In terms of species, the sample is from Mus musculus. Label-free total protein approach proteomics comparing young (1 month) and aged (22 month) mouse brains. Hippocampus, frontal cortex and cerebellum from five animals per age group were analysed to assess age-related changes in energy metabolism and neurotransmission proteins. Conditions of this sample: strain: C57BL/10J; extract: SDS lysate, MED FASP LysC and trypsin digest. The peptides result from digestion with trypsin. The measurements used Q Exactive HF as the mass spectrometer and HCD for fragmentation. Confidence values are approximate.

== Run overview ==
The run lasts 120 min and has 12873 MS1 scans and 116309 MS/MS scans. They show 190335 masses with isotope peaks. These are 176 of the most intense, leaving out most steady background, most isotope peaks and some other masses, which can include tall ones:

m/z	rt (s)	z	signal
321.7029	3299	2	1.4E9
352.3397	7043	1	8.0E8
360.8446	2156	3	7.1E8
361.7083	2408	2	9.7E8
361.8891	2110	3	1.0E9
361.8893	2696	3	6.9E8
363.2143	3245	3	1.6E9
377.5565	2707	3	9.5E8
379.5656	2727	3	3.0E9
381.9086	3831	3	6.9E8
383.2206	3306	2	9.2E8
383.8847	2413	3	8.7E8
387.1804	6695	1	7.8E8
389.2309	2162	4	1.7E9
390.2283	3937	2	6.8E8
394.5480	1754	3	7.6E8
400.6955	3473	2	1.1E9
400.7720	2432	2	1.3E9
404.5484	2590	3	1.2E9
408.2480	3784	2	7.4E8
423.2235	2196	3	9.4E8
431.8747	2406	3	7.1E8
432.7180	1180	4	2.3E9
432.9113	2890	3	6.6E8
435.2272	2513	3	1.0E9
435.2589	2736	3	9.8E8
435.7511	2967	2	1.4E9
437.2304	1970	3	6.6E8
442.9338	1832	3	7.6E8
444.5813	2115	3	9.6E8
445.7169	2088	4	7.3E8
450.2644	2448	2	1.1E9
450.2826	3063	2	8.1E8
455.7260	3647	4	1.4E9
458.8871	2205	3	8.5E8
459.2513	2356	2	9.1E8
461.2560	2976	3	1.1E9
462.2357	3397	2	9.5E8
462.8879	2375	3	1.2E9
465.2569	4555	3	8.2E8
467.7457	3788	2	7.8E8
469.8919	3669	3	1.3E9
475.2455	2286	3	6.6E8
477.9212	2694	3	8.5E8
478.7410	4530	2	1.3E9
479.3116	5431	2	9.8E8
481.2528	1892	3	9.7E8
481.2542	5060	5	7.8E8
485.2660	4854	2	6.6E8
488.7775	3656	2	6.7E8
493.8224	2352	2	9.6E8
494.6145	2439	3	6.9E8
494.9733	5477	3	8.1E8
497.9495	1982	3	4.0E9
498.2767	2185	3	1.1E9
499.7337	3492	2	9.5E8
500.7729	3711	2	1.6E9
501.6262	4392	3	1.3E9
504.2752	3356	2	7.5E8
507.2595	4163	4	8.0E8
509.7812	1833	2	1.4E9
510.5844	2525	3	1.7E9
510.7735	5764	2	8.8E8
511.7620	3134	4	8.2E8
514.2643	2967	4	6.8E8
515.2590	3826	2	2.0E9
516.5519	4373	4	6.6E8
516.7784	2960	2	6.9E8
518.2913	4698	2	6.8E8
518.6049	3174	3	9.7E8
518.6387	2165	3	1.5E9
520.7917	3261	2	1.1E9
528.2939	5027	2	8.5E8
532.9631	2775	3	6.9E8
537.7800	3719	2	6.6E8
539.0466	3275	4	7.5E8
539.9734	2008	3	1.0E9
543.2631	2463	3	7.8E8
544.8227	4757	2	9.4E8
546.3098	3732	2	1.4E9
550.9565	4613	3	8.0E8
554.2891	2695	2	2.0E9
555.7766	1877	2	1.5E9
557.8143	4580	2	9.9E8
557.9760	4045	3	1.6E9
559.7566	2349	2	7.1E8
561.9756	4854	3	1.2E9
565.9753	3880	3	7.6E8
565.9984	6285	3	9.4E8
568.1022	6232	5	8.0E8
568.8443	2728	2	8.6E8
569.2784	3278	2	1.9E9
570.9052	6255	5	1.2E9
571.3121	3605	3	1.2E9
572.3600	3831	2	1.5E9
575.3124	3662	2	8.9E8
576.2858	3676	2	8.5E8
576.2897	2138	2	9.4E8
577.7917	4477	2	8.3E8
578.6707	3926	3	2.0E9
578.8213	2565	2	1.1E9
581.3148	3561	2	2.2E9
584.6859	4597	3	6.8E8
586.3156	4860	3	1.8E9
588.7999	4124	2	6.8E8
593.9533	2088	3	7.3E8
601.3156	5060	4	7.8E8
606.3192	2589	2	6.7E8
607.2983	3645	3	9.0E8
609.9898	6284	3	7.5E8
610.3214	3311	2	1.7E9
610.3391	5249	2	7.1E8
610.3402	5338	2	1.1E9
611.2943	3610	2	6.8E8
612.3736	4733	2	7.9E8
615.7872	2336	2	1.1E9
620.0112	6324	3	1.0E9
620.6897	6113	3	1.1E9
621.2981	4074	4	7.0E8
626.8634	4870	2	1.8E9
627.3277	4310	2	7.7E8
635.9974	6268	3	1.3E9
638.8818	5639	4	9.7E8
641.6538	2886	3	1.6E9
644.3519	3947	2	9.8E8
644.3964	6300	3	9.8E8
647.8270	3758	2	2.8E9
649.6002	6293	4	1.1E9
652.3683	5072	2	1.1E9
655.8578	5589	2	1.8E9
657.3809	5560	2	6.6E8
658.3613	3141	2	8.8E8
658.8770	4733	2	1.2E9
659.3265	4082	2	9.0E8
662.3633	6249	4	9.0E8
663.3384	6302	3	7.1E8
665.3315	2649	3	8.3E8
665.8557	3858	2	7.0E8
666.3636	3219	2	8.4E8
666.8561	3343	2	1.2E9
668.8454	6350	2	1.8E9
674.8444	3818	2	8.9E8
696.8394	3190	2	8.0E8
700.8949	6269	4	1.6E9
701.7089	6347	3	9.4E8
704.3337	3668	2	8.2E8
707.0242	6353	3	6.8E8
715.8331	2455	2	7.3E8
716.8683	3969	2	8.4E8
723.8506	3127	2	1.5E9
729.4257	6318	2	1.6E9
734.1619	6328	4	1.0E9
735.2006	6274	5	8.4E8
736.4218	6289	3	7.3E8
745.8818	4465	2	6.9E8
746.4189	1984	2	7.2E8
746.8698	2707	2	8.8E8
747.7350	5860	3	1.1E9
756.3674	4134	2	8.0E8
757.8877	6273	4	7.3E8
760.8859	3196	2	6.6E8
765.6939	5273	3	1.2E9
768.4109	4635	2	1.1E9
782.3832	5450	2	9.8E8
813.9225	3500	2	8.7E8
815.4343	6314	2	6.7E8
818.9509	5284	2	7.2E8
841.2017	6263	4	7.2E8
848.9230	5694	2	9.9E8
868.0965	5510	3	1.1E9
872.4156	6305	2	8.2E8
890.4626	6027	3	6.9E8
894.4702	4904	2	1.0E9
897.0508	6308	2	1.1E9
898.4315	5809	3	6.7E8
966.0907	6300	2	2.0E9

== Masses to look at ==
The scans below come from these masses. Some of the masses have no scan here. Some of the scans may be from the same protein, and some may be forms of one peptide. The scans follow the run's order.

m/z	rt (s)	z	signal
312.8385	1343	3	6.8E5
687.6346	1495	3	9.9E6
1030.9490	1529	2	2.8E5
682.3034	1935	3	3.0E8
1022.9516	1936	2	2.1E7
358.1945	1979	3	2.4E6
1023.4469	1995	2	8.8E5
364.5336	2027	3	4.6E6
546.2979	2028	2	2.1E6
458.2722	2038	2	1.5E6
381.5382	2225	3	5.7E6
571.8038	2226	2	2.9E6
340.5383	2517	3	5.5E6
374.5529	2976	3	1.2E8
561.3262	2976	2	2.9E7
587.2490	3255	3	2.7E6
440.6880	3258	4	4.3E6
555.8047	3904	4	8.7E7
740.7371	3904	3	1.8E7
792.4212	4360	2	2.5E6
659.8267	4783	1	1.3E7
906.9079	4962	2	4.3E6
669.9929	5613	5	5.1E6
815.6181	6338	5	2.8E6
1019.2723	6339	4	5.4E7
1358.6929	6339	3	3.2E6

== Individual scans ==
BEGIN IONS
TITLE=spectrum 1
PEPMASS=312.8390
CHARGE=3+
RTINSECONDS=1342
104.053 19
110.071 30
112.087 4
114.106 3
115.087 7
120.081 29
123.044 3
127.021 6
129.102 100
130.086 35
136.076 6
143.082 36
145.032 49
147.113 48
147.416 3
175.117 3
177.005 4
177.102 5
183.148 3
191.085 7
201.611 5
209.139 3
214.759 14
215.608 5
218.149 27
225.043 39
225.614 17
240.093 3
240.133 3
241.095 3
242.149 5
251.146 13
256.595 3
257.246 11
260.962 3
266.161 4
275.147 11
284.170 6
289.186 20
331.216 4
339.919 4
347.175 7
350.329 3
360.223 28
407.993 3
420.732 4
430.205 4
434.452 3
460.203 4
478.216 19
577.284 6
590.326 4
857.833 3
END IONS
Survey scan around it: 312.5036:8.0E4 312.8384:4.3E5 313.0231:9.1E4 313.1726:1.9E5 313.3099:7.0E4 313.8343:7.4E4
Hits:
1. SMKMVAAAK - 99%
Source protein: ATP synthase F(1) complex subunit gamma, mitochondrial (Atp5f1c, Q91VR2)
Labelled peaks: y_1 +K = 147.113; y_2 +A = 218.149; y_3 +A = 289.186; y_4 +A = 360.223; y_6 +MV = 590.326; b_3 +SMK = 347.175; b_4 +M = 478.216; b_5 +V = 577.284; y_1-H2O = 129.102; y_1-NH3 = 130.086; b_4-H2O = 460.203; a_2 = 191.085; internal VAA = 242.149; imm. M = 104.053

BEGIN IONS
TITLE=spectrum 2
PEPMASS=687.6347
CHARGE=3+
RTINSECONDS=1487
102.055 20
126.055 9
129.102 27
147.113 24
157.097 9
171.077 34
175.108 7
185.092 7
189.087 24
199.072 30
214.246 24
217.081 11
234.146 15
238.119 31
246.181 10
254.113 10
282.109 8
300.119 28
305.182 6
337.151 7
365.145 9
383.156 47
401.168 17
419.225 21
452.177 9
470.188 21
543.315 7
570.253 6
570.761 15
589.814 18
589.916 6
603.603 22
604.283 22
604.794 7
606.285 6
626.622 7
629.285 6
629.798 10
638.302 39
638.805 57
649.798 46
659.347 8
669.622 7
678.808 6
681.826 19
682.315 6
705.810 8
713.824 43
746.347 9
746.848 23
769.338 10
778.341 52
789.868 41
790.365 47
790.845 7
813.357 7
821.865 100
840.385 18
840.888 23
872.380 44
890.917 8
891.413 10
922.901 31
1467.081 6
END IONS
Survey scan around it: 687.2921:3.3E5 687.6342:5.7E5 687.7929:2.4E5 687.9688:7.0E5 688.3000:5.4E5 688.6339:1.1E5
Hits:
1. ESTTSEQSARMTAM(ox)DNASK - 70%
2. ESTTSEQSARM(ox)TAMDNASK - 30%
The peaks do not settle the modification site.
Source protein: ATP synthase F(1) complex subunit gamma, mitochondrial (Atp5f1c, Q91VR2)
Labelled peaks under the best match: y_1 +K = 147.113; y_2 +S = 234.146; y_3 +A = 305.182; y_4 +N = 419.225; y_10^2 = 570.761; y_11^2 +A = 606.285; y_12^2 +S = 649.798; y_13^2 +Q = 713.824; y_14^2 +E = 778.341; y_15^2 +S = 821.865; y_16^2 +T = 872.380; y_17^2 +T = 922.901; b_2 +ES = 217.081; y_1-H2O = 129.102; y_13-CH4SO^2 = 681.826; y_14-CH4SO^2 = 746.347; y_14-H2O^2 = 769.338; y_15-NH3^2 = 813.357; y_16-CH4SO^2 = 840.385; y_17-CH4SO^2 = 890.917; b_2-H2O = 199.072; b_3-H2O = 300.119; b_4-H2O = 401.168; a_1 = 102.055; a_2 = 189.087; y_16-CH4SO^2 M+1 = 840.888; y_17-CH4SO^2 M+1 = 891.413

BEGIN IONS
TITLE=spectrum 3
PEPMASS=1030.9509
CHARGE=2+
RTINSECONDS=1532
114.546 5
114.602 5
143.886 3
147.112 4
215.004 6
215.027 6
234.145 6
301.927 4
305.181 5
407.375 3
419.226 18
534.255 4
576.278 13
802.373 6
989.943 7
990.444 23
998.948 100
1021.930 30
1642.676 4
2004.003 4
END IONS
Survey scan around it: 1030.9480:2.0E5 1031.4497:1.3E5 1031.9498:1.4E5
Hits:
1. ESTTSEQSARM(ox)TAMDNASK - 65%
2. ESTTSEQSARMTAM(ox)DNASK - 20%
The peaks do not settle the modification site.
Source protein: ATP synthase F(1) complex subunit gamma, mitochondrial (Atp5f1c, Q91VR2)
Labelled peaks under the best match: y_1 +K = 147.112; y_2 +S = 234.145; y_3 +A = 305.181; y_4 +N = 419.226; y_5 +D = 534.255; b_15 = 1642.676; precursor-CH4SO^2 = 998.948; precursor-H2O^2 = 1021.930

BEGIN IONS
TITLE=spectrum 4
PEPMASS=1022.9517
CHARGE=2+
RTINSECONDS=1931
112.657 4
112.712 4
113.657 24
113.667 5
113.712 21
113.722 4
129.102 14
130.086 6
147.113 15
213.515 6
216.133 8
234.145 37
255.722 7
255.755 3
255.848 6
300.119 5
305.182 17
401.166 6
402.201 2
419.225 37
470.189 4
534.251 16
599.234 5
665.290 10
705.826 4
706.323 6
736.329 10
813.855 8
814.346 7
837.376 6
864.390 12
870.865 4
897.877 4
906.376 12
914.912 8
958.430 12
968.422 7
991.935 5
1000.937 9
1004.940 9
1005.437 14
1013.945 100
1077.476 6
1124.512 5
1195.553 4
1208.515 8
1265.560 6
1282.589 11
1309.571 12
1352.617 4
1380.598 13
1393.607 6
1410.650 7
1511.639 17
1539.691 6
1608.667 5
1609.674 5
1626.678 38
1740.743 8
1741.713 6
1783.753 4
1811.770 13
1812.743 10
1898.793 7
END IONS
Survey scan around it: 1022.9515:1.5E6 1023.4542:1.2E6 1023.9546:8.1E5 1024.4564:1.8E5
Hits:
1. ESTTSEQSARMTAMDNASK - 99%
Source protein: ATP synthase F(1) complex subunit gamma, mitochondrial (Atp5f1c, Q91VR2)
Labelled peaks: y_1 +K = 147.113; y_2 +S = 234.145; y_3 +A = 305.182; y_4 +N = 419.225; y_5 +D = 534.251; y_6 +M = 665.290; y_7 +A = 736.329; y_8 +T = 837.376; y_9 +M = 968.422; y_10 +R = 1124.512; y_11 +A = 1195.553; y_12 +S = 1282.589; y_13 +Q = 1410.650; y_13^2 = 705.826; y_14 +E = 1539.691; y_16^2 +TS = 864.390; y_17^2 +T = 914.912; y_18^2 +S = 958.430; b_10 = 1077.476; b_11 +M = 1208.515; b_12 +T = 1309.571; b_13 +A = 1380.598; b_14 +M = 1511.639; b_15 +D = 1626.678; b_16^2 +N = 870.865; b_17 +A = 1811.770; b_17^2 = 906.376; b_18 +S = 1898.793; y_1-H2O = 129.102; y_1-NH3 = 130.086; y_2-H2O = 216.133; y_4-NH3 = 402.201; y_12-NH3 = 1265.560; y_13-NH3 = 1393.607; b_3-H2O = 300.119; b_4-H2O = 401.166; b_15-H2O = 1608.667; b_17-NH3^2 = 897.877; a_13 = 1352.617; a_17 = 1783.753; precursor-H2O^2 = 1013.945; y_13^2 M+1 = 706.323; b_15-H2O M+1 = 1609.674

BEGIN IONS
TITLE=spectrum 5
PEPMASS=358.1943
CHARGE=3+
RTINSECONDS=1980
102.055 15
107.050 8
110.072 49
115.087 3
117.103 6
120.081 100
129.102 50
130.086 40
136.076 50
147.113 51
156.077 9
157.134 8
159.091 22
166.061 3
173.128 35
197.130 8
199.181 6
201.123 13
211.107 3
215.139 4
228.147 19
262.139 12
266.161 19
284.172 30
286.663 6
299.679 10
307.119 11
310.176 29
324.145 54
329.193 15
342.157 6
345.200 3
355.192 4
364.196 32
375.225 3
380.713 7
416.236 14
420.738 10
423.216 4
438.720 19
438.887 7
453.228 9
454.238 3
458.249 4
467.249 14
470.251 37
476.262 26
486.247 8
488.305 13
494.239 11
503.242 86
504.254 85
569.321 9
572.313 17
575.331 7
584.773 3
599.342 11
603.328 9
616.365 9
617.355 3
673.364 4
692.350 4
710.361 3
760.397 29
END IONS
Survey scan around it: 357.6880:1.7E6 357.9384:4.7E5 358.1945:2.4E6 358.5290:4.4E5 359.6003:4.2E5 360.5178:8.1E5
Hits:
1. RAEFVWHK - 99%
Source protein: Sorting nexin-4 (Snx4, Q91YJ2)
Labelled peaks: y_1 +K = 147.113; y_2 +H = 284.172; y_3 +W = 470.251; y_4 +V = 569.321; y_6^2 +EF = 423.216; b_2 +RA = 228.147; b_4 +EF = 504.254; b_5 +V = 603.328; y_1-H2O = 129.102; y_1-NH3 = 130.086; y_2-H2O = 266.161; y_3-NH3 = 453.228; b_4-H2O = 486.247; a_3 = 329.193; a_4 = 476.262; a_5 = 575.331; internal WH = 324.145; imm. E = 102.055; imm. H = 110.072; imm. F = 120.081; imm. W = 159.091
Probable co-eluting peptide: LSISTPDRGK (3+, m/z 358.54): b_2 = 201.123; y_5 = 572.313; b_6 = 599.342; y_6 = 673.364; y_7 = 760.397

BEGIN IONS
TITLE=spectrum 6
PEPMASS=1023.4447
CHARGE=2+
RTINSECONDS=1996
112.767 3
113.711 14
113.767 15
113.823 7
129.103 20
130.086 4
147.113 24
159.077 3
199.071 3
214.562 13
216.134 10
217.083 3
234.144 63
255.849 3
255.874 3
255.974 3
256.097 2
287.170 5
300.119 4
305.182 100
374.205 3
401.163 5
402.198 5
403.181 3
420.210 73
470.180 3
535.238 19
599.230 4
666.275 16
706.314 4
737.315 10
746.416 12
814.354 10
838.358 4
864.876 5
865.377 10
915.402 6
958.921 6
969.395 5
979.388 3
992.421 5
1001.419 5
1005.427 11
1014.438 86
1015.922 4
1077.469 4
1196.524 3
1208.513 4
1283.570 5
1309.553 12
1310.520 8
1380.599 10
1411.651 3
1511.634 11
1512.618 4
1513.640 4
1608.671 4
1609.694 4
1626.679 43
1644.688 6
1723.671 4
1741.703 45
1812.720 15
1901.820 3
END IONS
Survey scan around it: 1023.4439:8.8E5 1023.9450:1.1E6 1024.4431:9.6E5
Relative to scan 4, the neutral mass is about 0.99 Da heavier. Recurring here: scan 4's b_11, b_12, b_13, b_14, b_15, y_1, y_2 and y_3. Shifted by that mass: scan 4's b_17 to 1812.720, y_4 to 420.210, y_5 to 535.238, y_6 to 666.275, y_7 to 737.315.
Hits:
1. ESTTSEQSARMTAMDN(deam)ASK - 99%
Source protein: ATP synthase F(1) complex subunit gamma, mitochondrial (Atp5f1c, Q91VR2)
Labelled peaks: y_1 +K = 147.113; y_2 +S = 234.144; y_3 +A = 305.182; y_4 +N(deam) = 420.210; y_5 +D = 535.238; y_6 +M = 666.275; y_7 +A = 737.315; y_8 +T = 838.358; y_9 +M = 969.395; y_11 +AR = 1196.524; y_12 +S = 1283.570; y_13 +Q = 1411.651; y_13^2 = 706.314; y_15^2 +SE = 814.354; y_16^2 +T = 864.876; y_17^2 +T = 915.402; y_18^2 +S = 958.921; b_2 +ES = 217.083; b_10 = 1077.469; b_11 +M = 1208.513; b_12 +T = 1309.553; b_13 +A = 1380.599; b_14 +M = 1511.634; b_15 +D = 1626.679; b_16 +N(deam) = 1741.703; b_17 +A = 1812.720; y_1-H2O = 129.103; y_1-NH3 = 130.086; y_2-H2O = 216.134; y_3-H2O = 287.170; y_4-H2O = 402.198; y_4-NH3 = 403.181; y_15-H2O = 1609.694; b_2-H2O = 199.071; b_3-H2O = 300.119; b_4-H2O = 401.163; b_15-H2O = 1608.671; b_16-H2O = 1723.671; precursor-H2O^2 = 1014.438; internal SA = 159.077

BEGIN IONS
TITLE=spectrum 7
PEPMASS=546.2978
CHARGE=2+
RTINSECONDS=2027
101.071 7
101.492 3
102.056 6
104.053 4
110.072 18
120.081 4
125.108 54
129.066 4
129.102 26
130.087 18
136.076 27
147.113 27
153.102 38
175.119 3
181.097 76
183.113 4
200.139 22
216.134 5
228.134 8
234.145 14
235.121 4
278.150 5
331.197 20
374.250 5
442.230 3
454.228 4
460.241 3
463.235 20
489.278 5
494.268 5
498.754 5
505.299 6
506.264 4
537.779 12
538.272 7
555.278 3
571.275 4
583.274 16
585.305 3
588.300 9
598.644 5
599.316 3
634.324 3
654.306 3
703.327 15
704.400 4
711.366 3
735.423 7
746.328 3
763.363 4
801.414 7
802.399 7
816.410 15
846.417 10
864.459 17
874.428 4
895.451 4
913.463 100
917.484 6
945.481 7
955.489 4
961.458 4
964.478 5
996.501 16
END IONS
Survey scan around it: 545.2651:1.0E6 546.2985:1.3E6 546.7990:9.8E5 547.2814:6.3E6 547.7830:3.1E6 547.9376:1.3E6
Hits:
1. NLEGREFVK - 99%
Source protein: Sorting nexin-4 (Snx4, Q91YJ2)
Labelled peaks: y_1 +K = 147.113; y_6 = 735.423; y_7 +E = 864.459; y_8^2 +L = 489.278; b_2 +NL = 228.134; b_7 = 846.417; b_8 +V = 945.481; y_1-H2O = 129.102; y_1-NH3 = 130.087; a_2 = 200.139; a_8 = 917.484; precursor-NH3^2 = 537.779; imm. E = 102.056; imm. F = 120.081

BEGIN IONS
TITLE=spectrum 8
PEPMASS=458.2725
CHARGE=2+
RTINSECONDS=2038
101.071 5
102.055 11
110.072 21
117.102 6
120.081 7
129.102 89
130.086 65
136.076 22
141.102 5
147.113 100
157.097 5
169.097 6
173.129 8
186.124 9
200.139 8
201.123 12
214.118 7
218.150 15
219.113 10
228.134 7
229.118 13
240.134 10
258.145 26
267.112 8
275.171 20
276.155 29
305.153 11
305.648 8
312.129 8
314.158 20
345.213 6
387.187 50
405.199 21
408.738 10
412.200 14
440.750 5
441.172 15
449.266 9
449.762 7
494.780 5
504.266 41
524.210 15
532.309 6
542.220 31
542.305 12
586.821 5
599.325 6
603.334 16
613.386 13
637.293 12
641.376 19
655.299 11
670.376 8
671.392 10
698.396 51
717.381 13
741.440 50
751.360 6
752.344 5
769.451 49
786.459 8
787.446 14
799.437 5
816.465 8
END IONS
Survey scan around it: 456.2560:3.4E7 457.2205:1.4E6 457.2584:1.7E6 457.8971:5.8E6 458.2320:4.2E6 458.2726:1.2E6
Hits:
1. VQRASVGAK - 99%
Source protein: Splicing factor U2AF 65 kDa subunit (U2af2, P26369)
Labelled peaks: y_1 +K = 147.113; y_2 +A = 218.150; y_3 +G = 275.171; y_6 +ASV = 532.309; y_8 +QR = 816.465; y_8^2 = 408.738; b_2 +VQ = 228.134; b_5 +RAS = 542.305; b_6 +V = 641.376; b_7 +G = 698.396; y_1-H2O = 129.102; y_1-NH3 = 130.086; y_2-NH3 = 201.123; y_3-NH3 = 258.145; y_8-NH3 = 799.437; a_2 = 200.139; precursor-H2O^2 = 449.266; precursor-NH3^2 = 449.762; imm. Q = 101.071

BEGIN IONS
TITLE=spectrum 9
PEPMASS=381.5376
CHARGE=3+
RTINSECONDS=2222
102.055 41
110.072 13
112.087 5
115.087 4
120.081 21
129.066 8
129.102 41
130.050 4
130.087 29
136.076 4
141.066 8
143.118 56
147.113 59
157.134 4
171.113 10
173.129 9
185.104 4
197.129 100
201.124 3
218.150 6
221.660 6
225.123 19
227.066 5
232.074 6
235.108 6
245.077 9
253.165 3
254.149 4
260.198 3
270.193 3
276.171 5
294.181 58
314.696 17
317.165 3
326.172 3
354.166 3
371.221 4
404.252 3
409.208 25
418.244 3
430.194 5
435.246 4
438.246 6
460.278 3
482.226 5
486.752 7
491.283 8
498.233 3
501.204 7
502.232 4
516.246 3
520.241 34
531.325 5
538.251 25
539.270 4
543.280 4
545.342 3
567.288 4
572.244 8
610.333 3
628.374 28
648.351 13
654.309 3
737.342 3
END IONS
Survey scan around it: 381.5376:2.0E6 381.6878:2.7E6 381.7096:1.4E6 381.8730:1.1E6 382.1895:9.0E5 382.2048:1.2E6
Hits:
1. GLCGAIHSSVAK - 99%
Source protein: ATP synthase F(1) complex subunit gamma, mitochondrial (Atp5f1c, Q91VR2)
Labelled peaks: y_1 +K = 147.113; y_2 +A = 218.150; y_4 +SV = 404.252; y_5 +S = 491.283; y_7^2 +IH = 371.221; y_9^2 +GA = 435.246; y_10^2 +C = 486.752; b_2 +GL = 171.113; y_1-H2O = 129.102; y_1-NH3 = 130.087; y_2-NH3 = 201.124; y_6-H2O = 610.333; a_2 = 143.118; internal CGA = 232.074; imm. H = 110.072

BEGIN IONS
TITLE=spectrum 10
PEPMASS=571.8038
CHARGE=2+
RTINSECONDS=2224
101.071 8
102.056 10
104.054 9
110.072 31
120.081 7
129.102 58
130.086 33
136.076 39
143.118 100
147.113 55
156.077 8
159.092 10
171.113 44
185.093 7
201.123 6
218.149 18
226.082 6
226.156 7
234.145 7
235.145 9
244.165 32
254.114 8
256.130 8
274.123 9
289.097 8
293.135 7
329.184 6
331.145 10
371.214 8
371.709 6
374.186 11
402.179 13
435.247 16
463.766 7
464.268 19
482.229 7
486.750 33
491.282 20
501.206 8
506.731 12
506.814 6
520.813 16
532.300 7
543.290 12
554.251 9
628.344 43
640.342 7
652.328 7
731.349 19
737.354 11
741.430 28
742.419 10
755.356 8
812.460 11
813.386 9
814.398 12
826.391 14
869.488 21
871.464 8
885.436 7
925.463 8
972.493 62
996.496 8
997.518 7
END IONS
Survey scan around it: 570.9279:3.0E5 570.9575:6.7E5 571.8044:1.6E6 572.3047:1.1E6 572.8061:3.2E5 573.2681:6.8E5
Same neutral mass as scan 9, in a different charge state and at about the same time. Recurring here: that scan's b_2, y_1, y_2, y_5, y_7^2, y_9^2 and y_10^2.
Hits:
1. GLCGAIHSSVAK - 99%
Source protein: ATP synthase F(1) complex subunit gamma, mitochondrial (Atp5f1c, Q91VR2)
Labelled peaks: y_1 +K = 147.113; y_2 +A = 218.149; y_5 +SSV = 491.282; y_6 +H = 628.344; y_7 +I = 741.430; y_7^2 = 371.214; y_8 +A = 812.460; y_9 +G = 869.488; y_9^2 = 435.247; y_10 +C = 972.493; y_10^2 = 486.750; y_11^2 +L = 543.290; b_2 +GL = 171.113; b_3 +C = 274.123; b_4 +G = 331.145; b_5 +A = 402.179; b_7 +IH = 652.328; b_9 +SS = 826.391; b_10 +V = 925.463; b_11 +A = 996.496; y_1-H2O = 129.102; y_1-NH3 = 130.086; y_2-NH3 = 201.123; a_2 = 143.118; a_5 = 374.186; imm. H = 110.072

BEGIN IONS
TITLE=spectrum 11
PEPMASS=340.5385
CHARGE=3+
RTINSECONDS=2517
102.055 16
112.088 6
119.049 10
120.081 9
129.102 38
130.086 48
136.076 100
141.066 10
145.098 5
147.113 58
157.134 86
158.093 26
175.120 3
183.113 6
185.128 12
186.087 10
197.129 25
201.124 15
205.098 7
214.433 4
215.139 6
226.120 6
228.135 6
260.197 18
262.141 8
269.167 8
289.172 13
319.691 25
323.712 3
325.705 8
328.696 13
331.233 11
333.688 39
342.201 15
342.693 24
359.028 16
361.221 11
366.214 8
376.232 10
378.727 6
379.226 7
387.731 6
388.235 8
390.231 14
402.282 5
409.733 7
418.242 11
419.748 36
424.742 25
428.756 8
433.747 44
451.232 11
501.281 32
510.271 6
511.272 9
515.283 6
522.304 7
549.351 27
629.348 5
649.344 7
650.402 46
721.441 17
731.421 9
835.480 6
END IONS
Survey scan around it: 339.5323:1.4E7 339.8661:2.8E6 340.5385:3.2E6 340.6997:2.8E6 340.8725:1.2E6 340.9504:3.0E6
Hits:
1. ALNATFRVK - 99%
Source protein: Sorting nexin-4 (Snx4, Q91YJ2)
Labelled peaks: y_1 +K = 147.113; y_3 +RV = 402.282; y_4 +F = 549.351; y_5 +T = 650.402; y_5^2 = 325.705; y_6 +A = 721.441; y_6^2 = 361.221; y_7 +N = 835.480; y_7^2 = 418.242; b_2 +AL = 185.128; y_1-H2O = 129.102; y_1-NH3 = 130.086; y_7-NH3^2 = 409.733; a_2 = 157.134; imm. R-NH3 = 112.088; imm. F = 120.081

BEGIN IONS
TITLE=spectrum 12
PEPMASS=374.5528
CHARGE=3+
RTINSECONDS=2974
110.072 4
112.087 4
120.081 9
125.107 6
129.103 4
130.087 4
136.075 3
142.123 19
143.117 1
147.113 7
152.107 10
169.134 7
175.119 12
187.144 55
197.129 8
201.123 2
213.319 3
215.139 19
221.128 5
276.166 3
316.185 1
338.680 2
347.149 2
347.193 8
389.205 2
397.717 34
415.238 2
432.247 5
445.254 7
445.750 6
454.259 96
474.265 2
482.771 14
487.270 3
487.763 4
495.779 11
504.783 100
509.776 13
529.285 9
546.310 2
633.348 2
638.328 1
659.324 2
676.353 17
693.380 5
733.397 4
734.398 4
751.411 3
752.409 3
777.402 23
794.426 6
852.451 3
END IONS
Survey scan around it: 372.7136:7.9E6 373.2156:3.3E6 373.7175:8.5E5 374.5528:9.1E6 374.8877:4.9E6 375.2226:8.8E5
Hits:
1. LTLTFNRTR - 99%
Source protein: ATP synthase F(1) complex subunit gamma, mitochondrial (Atp5f1c, Q91VR2)
Labelled peaks: y_1 +R = 175.119; y_2 +T = 276.166; y_4 +NR = 546.310; y_5 +F = 693.380; y_5^2 = 347.193; y_6 +T = 794.426; y_6^2 = 397.717; y_7^2 +L = 454.259; y_8^2 +T = 504.783; b_2 +LT = 215.139; b_8^2 = 474.265; y_3-NH3 = 415.238; y_4-NH3 = 529.285; y_5-NH3 = 676.353; y_5-NH3^2 = 338.680; y_6-NH3 = 777.402; y_6-NH3^2 = 389.205; y_7-H2O^2 = 445.254; y_7-NH3^2 = 445.750; y_8-H2O^2 = 495.779; b_2-H2O = 197.129; a_2 = 187.144; internal TLT = 316.185; imm. R-NH3 = 112.087; imm. F = 120.081

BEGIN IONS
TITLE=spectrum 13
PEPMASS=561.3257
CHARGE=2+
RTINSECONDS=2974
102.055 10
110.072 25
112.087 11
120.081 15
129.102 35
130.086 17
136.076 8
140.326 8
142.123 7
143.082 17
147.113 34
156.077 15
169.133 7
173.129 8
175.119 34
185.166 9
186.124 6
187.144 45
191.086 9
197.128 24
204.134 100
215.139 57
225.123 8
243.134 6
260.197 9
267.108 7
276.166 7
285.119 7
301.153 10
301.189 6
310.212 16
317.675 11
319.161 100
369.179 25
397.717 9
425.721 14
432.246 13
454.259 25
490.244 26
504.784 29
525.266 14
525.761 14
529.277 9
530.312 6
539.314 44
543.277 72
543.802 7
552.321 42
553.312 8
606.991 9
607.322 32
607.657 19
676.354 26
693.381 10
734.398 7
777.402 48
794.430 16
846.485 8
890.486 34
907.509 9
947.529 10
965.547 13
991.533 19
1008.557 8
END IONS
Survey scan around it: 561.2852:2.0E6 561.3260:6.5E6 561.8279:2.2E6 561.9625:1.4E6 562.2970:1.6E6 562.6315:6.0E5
Same neutral mass as scan 12, at another charge and at about the same time. Recurring here: that scan's b_2, y_1, y_2, y_5, y_6, y_6^2, y_7^2 and y_8^2.
Hits:
1. LTLTFNRTR - 99%
Source protein: ATP synthase F(1) complex subunit gamma, mitochondrial (Atp5f1c, Q91VR2)
Labelled peaks: y_1 +R = 175.119; y_2 +T = 276.166; y_5 +FNR = 693.381; y_6 +T = 794.430; y_6^2 = 397.717; y_7 +L = 907.509; y_7^2 = 454.259; y_8 +T = 1008.557; y_8^2 = 504.784; b_2 +LT = 215.139; b_7 = 846.485; b_8 +T = 947.529; y_5-NH3 = 676.354; y_6-NH3 = 777.402; y_7-NH3 = 890.486; y_8-NH3 = 991.533; b_2-H2O = 197.128; b_3-H2O = 310.212; a_2 = 187.144; precursor-H2O^2 = 552.321; imm. R-NH3 = 112.087; imm. F = 120.081

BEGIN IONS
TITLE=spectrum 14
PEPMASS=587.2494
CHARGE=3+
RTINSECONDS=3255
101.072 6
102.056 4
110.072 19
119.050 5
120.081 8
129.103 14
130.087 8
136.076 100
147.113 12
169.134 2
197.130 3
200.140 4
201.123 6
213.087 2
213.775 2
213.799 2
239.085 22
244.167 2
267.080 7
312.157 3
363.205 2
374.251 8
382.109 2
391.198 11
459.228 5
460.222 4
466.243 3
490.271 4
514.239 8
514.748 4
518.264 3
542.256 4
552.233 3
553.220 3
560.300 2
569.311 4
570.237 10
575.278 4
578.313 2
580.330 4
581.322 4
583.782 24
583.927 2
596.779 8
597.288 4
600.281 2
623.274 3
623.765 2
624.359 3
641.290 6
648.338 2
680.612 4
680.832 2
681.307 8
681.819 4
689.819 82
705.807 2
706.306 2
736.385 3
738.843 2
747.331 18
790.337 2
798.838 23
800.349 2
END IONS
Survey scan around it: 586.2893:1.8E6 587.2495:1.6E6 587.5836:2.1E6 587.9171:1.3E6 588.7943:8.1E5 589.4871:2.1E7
Hits:
1. YCDPDSYHRRDFW - 90%
Source protein: Splicing factor U2AF 65 kDa subunit (U2af2, P26369)
Labelled peaks: y_8^2 = 583.782; y_9^2 +D = 641.290; y_10^2 +P = 689.819; y_11^2 +D = 747.331; y_12^2 +C = 798.838; b_2 +YC = 267.080; b_3 +D = 382.109; y_10-NH3^2 = 681.307; y_12-NH3^2 = 790.337; a_2 = 239.085; internal DP = 213.087; imm. H = 110.072; imm. F = 120.081; imm. Y = 136.076

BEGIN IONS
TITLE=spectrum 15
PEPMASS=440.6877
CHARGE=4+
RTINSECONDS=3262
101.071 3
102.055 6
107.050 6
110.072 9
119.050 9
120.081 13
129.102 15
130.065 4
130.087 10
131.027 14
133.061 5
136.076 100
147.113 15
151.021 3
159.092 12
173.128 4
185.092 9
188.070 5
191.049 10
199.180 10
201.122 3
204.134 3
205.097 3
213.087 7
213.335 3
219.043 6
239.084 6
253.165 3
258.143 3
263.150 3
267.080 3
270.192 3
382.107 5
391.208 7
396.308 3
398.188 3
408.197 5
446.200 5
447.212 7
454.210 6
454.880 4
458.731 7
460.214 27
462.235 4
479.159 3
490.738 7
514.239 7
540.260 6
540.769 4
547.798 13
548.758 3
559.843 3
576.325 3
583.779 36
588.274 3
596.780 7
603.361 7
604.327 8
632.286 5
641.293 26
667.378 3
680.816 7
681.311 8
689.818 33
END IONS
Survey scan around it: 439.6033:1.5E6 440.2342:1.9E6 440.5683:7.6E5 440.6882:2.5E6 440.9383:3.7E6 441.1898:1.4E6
The same neutral mass as scan 14, at another charge and at about the same time. The peaks in common include scan 14's b_2, b_3, y_8^2, y_9^2 and y_10^2.
Hits:
1. YCDPDSYHRRDFW - 99%
Source protein: Splicing factor U2AF 65 kDa subunit (U2af2, P26369)
Labelled peaks: y_1 +W = 205.097; y_6^2 = 458.731; y_7^2 +Y = 540.260; y_8^2 +S = 583.779; y_9^2 +D = 641.293; y_10^2 +P = 689.818; y_10^3 = 460.214; b_2 +YC = 267.080; b_3 +D = 382.107; b_4 +P = 479.159; y_9-H2O^2 = 632.286; y_10-H2O^2 = 680.816; y_10-NH3^2 = 681.311; a_2 = 239.084; internal DP-CO = 185.092; internal CD-CO = 191.049; internal DP = 213.087; internal CD = 219.043; imm. H = 110.072; imm. F = 120.081; imm. Y = 136.076; imm. W = 159.092

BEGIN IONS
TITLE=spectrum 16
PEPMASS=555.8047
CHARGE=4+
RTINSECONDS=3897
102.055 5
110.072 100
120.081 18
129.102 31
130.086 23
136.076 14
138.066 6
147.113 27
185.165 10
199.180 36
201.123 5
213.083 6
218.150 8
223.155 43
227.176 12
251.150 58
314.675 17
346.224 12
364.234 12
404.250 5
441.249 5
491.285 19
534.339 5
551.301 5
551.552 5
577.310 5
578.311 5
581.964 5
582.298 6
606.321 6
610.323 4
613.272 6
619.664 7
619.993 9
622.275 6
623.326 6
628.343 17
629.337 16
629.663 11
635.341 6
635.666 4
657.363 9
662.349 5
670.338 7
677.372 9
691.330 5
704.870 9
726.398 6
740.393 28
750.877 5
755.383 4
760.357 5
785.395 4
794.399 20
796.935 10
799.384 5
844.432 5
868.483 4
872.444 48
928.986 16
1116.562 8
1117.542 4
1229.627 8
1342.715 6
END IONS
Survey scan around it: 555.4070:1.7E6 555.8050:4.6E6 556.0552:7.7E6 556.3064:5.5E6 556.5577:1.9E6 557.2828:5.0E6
Relative to scan 10, the neutral mass is about 1077.60 Da heavier. Shared peaks include scan 10's y_1, y_2, y_5 and y_6.
Hits:
1. HLIIGVSSDRGLCGAIHSSVAK - 99%
Source protein: ATP synthase F(1) complex subunit gamma, mitochondrial (Atp5f1c, Q91VR2)
Labelled peaks: y_1 +K = 147.113; y_2 +A = 218.150; y_4 +SV = 404.250; y_5 +S = 491.285; y_6 +H = 628.343; y_6^2 = 314.675; y_15^2 = 750.877; y_16^2 +S = 794.399; y_18^2 +GV = 872.444; y_18^3 = 581.964; y_19^2 +I = 928.986; y_19^3 = 619.664; b_2 +HL = 251.150; b_3 +I = 364.234; b_5 +IG = 534.339; b_14^2 = 704.870; b_15^2 +A = 740.393; b_16^2 +I = 796.935; b_17^3 +H = 577.310; b_18^3 +S = 606.321; y_1-H2O = 129.102; y_1-NH3 = 130.086; y_2-NH3 = 201.123; y_16-H2O^2 = 785.395; b_3-H2O = 346.224; a_2 = 223.155; precursor-H2O^4 = 551.301; precursor-NH3^4 = 551.552; internal LI-CO = 199.180; internal LI = 227.176; imm. H = 110.072; y_18^3 M+1 = 582.298; y_19^3 M+1 = 619.993

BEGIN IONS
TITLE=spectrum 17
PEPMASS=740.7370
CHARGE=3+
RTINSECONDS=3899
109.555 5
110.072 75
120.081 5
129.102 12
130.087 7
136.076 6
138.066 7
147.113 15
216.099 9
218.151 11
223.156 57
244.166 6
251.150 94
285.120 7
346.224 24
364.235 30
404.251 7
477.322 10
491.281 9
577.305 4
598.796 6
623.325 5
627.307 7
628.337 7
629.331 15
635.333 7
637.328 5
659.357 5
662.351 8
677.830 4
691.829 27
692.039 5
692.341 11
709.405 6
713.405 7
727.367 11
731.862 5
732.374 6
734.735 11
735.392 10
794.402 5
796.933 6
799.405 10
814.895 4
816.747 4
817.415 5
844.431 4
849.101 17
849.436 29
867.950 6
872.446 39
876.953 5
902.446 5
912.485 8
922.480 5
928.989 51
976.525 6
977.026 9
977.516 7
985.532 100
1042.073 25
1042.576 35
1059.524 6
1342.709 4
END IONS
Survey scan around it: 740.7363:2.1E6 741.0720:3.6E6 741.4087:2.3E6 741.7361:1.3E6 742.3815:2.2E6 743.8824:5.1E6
The same neutral mass as scan 16, in a different charge state and at about the same time. The peaks in common include scan 16's y_1, y_2, y_4, y_5, y_6, y_16^2, y_18^2 and y_19^2.
Hits:
1. HLIIGVSSDRGLCGAIHSSVAK - 90%
Source protein: ATP synthase F(1) complex subunit gamma, mitochondrial (Atp5f1c, Q91VR2)
Labelled peaks: y_1 +K = 147.113; y_2 +A = 218.151; y_4 +SV = 404.251; y_5 +S = 491.281; y_6 +H = 628.337; y_16^2 = 794.402; y_18^2 +GV = 872.446; y_19^2 +I = 928.989; y_20^2 +I = 985.532; y_21^2 +L = 1042.073; b_2 +HL = 251.150; b_3 +I = 364.235; b_4 +I = 477.322; b_16^2 = 796.933; y_1-H2O = 129.102; y_1-NH3 = 130.087; y_20-H2O^2 = 976.525; y_20-NH3^2 = 977.026; b_3-H2O = 346.224; a_2 = 223.156; precursor-H2O^3 = 734.735; imm. H = 110.072; y_21^2 M+1 = 1042.576

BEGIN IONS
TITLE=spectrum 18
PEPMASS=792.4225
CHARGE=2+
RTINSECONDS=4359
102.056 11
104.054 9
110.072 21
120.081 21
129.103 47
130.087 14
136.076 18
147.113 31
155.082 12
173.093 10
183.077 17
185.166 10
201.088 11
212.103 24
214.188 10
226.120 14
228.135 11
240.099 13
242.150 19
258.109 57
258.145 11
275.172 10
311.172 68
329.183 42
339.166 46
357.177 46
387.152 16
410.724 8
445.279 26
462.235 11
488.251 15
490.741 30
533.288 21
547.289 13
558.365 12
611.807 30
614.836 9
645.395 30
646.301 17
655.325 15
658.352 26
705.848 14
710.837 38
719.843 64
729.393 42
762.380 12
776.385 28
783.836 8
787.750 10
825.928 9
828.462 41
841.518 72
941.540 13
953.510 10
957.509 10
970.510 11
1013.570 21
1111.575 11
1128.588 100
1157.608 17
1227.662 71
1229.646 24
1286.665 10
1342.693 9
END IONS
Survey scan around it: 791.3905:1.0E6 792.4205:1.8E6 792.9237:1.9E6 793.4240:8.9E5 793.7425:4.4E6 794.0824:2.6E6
Hits:
1. EAGVVN(deam)GDPVSLGIQK - 99%
Source protein: Protein CUSTOS (Custos, Q3UY34)
Labelled peaks: y_1 +K = 147.113; y_2 +Q = 275.172; y_4 +GI = 445.279; y_5 +L = 558.365; y_6 +S = 645.395; y_8 +PV = 841.518; y_10 +GD = 1013.570; y_11 +N(deam) = 1128.588; y_12 +V = 1227.662; b_2 +EA = 201.088; b_3 +G = 258.109; b_4 +V = 357.177; y_1-H2O = 129.103; y_1-NH3 = 130.087; y_2-NH3 = 258.145; y_11-NH3 = 1111.575; b_2-H2O = 183.077; b_3-H2O = 240.099; b_4-H2O = 339.166; a_1 = 102.056; a_2 = 173.093; a_4 = 329.183; internal AGV = 228.135; internal IQ = 242.150; internal VN(deam)GD = 387.152

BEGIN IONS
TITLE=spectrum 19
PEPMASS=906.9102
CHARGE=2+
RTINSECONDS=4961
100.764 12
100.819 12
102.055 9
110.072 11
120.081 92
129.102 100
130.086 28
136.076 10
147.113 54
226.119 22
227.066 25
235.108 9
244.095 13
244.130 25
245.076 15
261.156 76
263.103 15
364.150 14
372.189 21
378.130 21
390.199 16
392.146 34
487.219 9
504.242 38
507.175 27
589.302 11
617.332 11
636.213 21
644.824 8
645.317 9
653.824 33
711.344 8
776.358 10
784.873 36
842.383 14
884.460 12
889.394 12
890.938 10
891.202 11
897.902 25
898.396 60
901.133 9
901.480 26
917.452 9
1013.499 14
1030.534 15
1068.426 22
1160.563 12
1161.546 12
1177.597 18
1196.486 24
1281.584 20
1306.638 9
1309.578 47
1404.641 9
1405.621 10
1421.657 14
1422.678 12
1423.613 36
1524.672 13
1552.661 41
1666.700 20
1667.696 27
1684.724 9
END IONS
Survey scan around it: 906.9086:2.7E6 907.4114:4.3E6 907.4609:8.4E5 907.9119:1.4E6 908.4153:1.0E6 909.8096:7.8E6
Hits:
1. (ac)-SDFDEFERQLNENK - 99%
Source protein: Splicing factor U2AF 65 kDa subunit (U2af2, P26369)
Labelled peaks: y_1 +K = 147.113; y_2 +N = 261.156; y_3 +E = 390.199; y_4 +N = 504.242; y_5 +L = 617.332; y_7 +RQ = 901.480; y_8 +E = 1030.534; y_9 +F = 1177.597; y_9^2 = 589.302; y_10 +E = 1306.638; y_10^2 = 653.824; y_11 +D = 1421.657; y_11^2 = 711.344; y_12^2 +F = 784.873; y_13^2 +D = 842.383; b_2 +(ac)-SD = 245.076; b_3 +F = 392.146; b_4 +D = 507.175; b_5 +E = 636.213; b_8 +FER = 1068.426; b_9 +Q = 1196.486; b_10 +L = 1309.578; b_11 +N = 1423.613; b_12 +E = 1552.661; b_13 +N = 1666.700; y_1-H2O = 129.102; y_1-NH3 = 130.086; y_2-NH3 = 244.130; y_3-H2O = 372.189; y_4-NH3 = 487.219; y_7-NH3 = 884.460; y_8-NH3 = 1013.499; y_9-NH3 = 1160.563; y_10-H2O^2 = 644.824; y_10-NH3^2 = 645.317; y_11-NH3 = 1404.641; y_12-NH3^2 = 776.358; b_2-H2O = 227.066; a_1 = 102.055; a_3 = 364.150; a_10 = 1281.584; precursor-H2O^2 = 897.902; precursor-NH3^2 = 898.396; internal DF-CO = 235.108; internal NE = 244.095; internal DF = 263.103; internal DFD = 378.130; imm. F = 120.081; b_13 M+1 = 1667.696

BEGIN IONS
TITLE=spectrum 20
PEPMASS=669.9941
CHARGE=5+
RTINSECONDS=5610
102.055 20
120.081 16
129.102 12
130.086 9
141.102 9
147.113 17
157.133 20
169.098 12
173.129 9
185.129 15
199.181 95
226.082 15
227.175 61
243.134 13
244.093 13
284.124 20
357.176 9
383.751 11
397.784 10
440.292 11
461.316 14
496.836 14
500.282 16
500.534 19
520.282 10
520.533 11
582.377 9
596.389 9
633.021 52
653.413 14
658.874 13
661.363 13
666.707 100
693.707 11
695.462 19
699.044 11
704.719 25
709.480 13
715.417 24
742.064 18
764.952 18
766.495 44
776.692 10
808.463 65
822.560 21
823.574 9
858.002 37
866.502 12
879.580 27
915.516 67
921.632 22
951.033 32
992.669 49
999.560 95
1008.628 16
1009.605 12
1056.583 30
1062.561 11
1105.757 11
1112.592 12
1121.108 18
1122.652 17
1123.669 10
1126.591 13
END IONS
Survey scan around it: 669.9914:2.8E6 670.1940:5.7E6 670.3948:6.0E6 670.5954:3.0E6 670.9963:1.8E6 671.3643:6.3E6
Hits: unidentified

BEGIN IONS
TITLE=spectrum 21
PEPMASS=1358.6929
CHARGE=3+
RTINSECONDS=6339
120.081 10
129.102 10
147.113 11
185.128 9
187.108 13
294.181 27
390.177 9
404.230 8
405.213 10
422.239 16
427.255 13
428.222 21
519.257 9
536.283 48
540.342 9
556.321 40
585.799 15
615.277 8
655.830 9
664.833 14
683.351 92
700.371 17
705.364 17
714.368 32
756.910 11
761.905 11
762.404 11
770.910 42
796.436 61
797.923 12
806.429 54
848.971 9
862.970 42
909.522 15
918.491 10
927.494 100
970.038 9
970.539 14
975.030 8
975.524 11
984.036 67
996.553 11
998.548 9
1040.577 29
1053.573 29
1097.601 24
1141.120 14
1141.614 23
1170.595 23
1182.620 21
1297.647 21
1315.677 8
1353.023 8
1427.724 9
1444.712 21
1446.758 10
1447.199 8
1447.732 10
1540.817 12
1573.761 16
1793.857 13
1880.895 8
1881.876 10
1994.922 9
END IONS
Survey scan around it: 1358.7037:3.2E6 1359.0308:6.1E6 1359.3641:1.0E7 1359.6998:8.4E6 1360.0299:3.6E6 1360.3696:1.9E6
Hits:
1. DVGRKPPTFGDASVIALELLNSGYEFDEGSIIFNQFK - 99%
Source protein: ATP synthase F(1) complex subunit gamma, mitochondrial (Atp5f1c, Q91VR2)
Labelled peaks: y_1 +K = 147.113; y_2 +F = 294.181; y_3 +Q = 422.239; y_4 +N = 536.283; y_5 +F = 683.351; y_6 +I = 796.436; y_7 +I = 909.522; y_8 +S = 996.553; y_9 +G = 1053.573; y_10 +E = 1182.620; y_11 +D = 1297.647; y_12 +F = 1444.712; y_13 +E = 1573.761; y_15 +GY = 1793.857; y_17 +NS = 1994.922; b_4 = 428.222; b_5 +K = 556.321; b_9 = 998.548; b_11 +GD = 1170.595; b_11^2 = 585.799; b_13^2 +AS = 664.833; b_14 +V = 1427.724; b_14^2 = 714.368; b_15 +I = 1540.817; b_15^2 = 770.910; b_16^2 +A = 806.429; b_17^2 +L = 862.970; b_18^2 +E = 927.494; b_19^2 +L = 984.036; b_20^2 +L = 1040.577; b_21^2 +N = 1097.601; b_22^2 +S = 1141.120; b_25^2 +GYE = 1315.677; y_1-H2O = 129.102; y_3-H2O = 404.230; y_3-NH3 = 405.213; y_4-NH3 = 519.257; b_13-H2O^2 = 655.830; b_14-H2O^2 = 705.364; b_15-H2O^2 = 761.905; b_15-NH3^2 = 762.404; b_16-NH3^2 = 797.923; b_18-H2O^2 = 918.491; b_19-H2O^2 = 975.030; b_19-NH3^2 = 975.524; a_2 = 187.108; precursor-NH3^3 = 1353.023; internal IA = 185.128; internal FNQ = 390.177; internal IALE = 427.255; internal PPTFGD = 615.277; imm. F = 120.081; b_22^2 M+1 = 1141.614

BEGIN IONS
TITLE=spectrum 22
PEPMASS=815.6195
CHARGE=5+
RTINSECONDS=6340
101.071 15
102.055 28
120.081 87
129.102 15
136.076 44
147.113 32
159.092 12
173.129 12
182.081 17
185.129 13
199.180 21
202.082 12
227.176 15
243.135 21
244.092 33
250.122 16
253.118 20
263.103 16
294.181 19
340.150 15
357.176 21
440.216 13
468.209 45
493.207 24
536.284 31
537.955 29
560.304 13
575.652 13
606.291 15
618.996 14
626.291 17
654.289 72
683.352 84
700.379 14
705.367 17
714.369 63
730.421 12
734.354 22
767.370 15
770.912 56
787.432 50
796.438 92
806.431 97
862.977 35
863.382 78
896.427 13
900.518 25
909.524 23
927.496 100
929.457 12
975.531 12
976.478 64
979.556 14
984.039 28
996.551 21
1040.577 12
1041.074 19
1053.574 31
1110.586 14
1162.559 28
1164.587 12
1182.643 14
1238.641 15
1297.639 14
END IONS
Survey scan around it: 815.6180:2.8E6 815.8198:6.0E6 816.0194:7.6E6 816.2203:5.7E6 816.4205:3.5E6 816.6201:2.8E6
The same neutral mass as scan 21, at another charge and at about the same time. The peaks in common include that scan's y_2, y_4, y_5, y_6, y_7, y_8, y_9 and y_11.
Hits:
1. DVGRKPPTFGDASVIALELLNSGYEFDEGSIIFNQFK - 90%
Source protein: ATP synthase F(1) complex subunit gamma, mitochondrial (Atp5f1c, Q91VR2)
Labelled peaks: y_1 +K = 147.113; y_2 +F = 294.181; y_4 +NQ = 536.284; y_5 +F = 683.352; y_6 +I = 796.438; y_7 +I = 909.524; y_8 +S = 996.551; y_9 +G = 1053.574; y_11 +DE = 1297.639; b_14^2 = 714.369; b_15^2 +I = 770.912; b_16^2 +A = 806.431; b_16^3 = 537.955; b_17^2 +L = 862.977; b_17^3 = 575.652; b_18^2 +E = 927.496; b_19^2 +L = 984.039; b_20^2 +L = 1040.577; y_1-H2O = 129.102; b_14-H2O^2 = 705.367; b_19-NH3^2 = 975.531; internal IA = 185.129; internal LL-CO = 199.180; internal NS = 202.082; internal LL = 227.176; internal LE = 243.135; internal GDA = 244.092; internal FD = 263.103; imm. Q = 101.071; imm. E = 102.055; imm. F = 120.081; imm. Y = 136.076; b_20^2 M+1 = 1041.074

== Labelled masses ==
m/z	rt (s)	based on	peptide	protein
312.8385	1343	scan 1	SMKMVAAAK	Atp5f1c
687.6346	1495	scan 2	ESTTSEQSARMTAM(ox)DNASK (site uncertain)	Atp5f1c
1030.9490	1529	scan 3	ESTTSEQSARM(ox)TAMDNASK (site uncertain)	Atp5f1c
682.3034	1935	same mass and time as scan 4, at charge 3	ESTTSEQSARMTAMDNASK	Atp5f1c
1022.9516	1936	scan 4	ESTTSEQSARMTAMDNASK	Atp5f1c
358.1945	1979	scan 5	RAEFVWHK	Snx4
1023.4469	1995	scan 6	ESTTSEQSARMTAMDN(deam)ASK	Atp5f1c
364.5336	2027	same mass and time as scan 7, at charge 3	NLEGREFVK	Snx4
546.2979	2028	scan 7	NLEGREFVK	Snx4
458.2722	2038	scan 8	VQRASVGAK	U2af2
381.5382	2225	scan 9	GLCGAIHSSVAK	Atp5f1c
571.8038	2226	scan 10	GLCGAIHSSVAK	Atp5f1c
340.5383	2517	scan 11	ALNATFRVK	Snx4
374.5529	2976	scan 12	LTLTFNRTR	Atp5f1c
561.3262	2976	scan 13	LTLTFNRTR	Atp5f1c
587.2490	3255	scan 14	YCDPDSYHRRDFW	U2af2
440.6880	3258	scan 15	YCDPDSYHRRDFW	U2af2
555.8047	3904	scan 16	HLIIGVSSDRGLCGAIHSSVAK	Atp5f1c
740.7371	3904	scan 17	HLIIGVSSDRGLCGAIHSSVAK	Atp5f1c
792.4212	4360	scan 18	EAGVVN(deam)GDPVSLGIQK	Custos
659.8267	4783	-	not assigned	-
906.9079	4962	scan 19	(ac)-SDFDEFERQLNENK	U2af2
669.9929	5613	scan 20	not assigned	-
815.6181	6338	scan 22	DVGRKPPTFGDASVIALELLNSGYEFDEGSIIFNQFK	Atp5f1c
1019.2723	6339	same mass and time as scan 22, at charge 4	DVGRKPPTFGDASVIALELLNSGYEFDEGSIIFNQFK	Atp5f1c
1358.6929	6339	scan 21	DVGRKPPTFGDASVIALELLNSGYEFDEGSIIFNQFK	Atp5f1c

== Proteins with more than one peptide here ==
- Scans 1, 2, 3, 4, 6, 9, 10, 12, 13, 16, 17, 21 and 22: 6 peptides of ATP synthase F(1) complex subunit gamma, mitochondrial (Atp5f1c, Q91VR2). These scans cover residues 47-55, 91-112, 155-191, 244-262 and 271-279 of its 298 residues.
- Scans 5, 7 and 11: 3 peptides of Sorting nexin-4 (Snx4, Q91YJ2). These scans cover residues 133-140, 206-214 and 393-401 of its 450 residues.
- Scans 8, 14, 15 and 19: 3 peptides of Splicing factor U2AF 65 kDa subunit (U2af2, P26369). These scans cover residues 2-15, 332-340 and 463-475 of its 475 residues.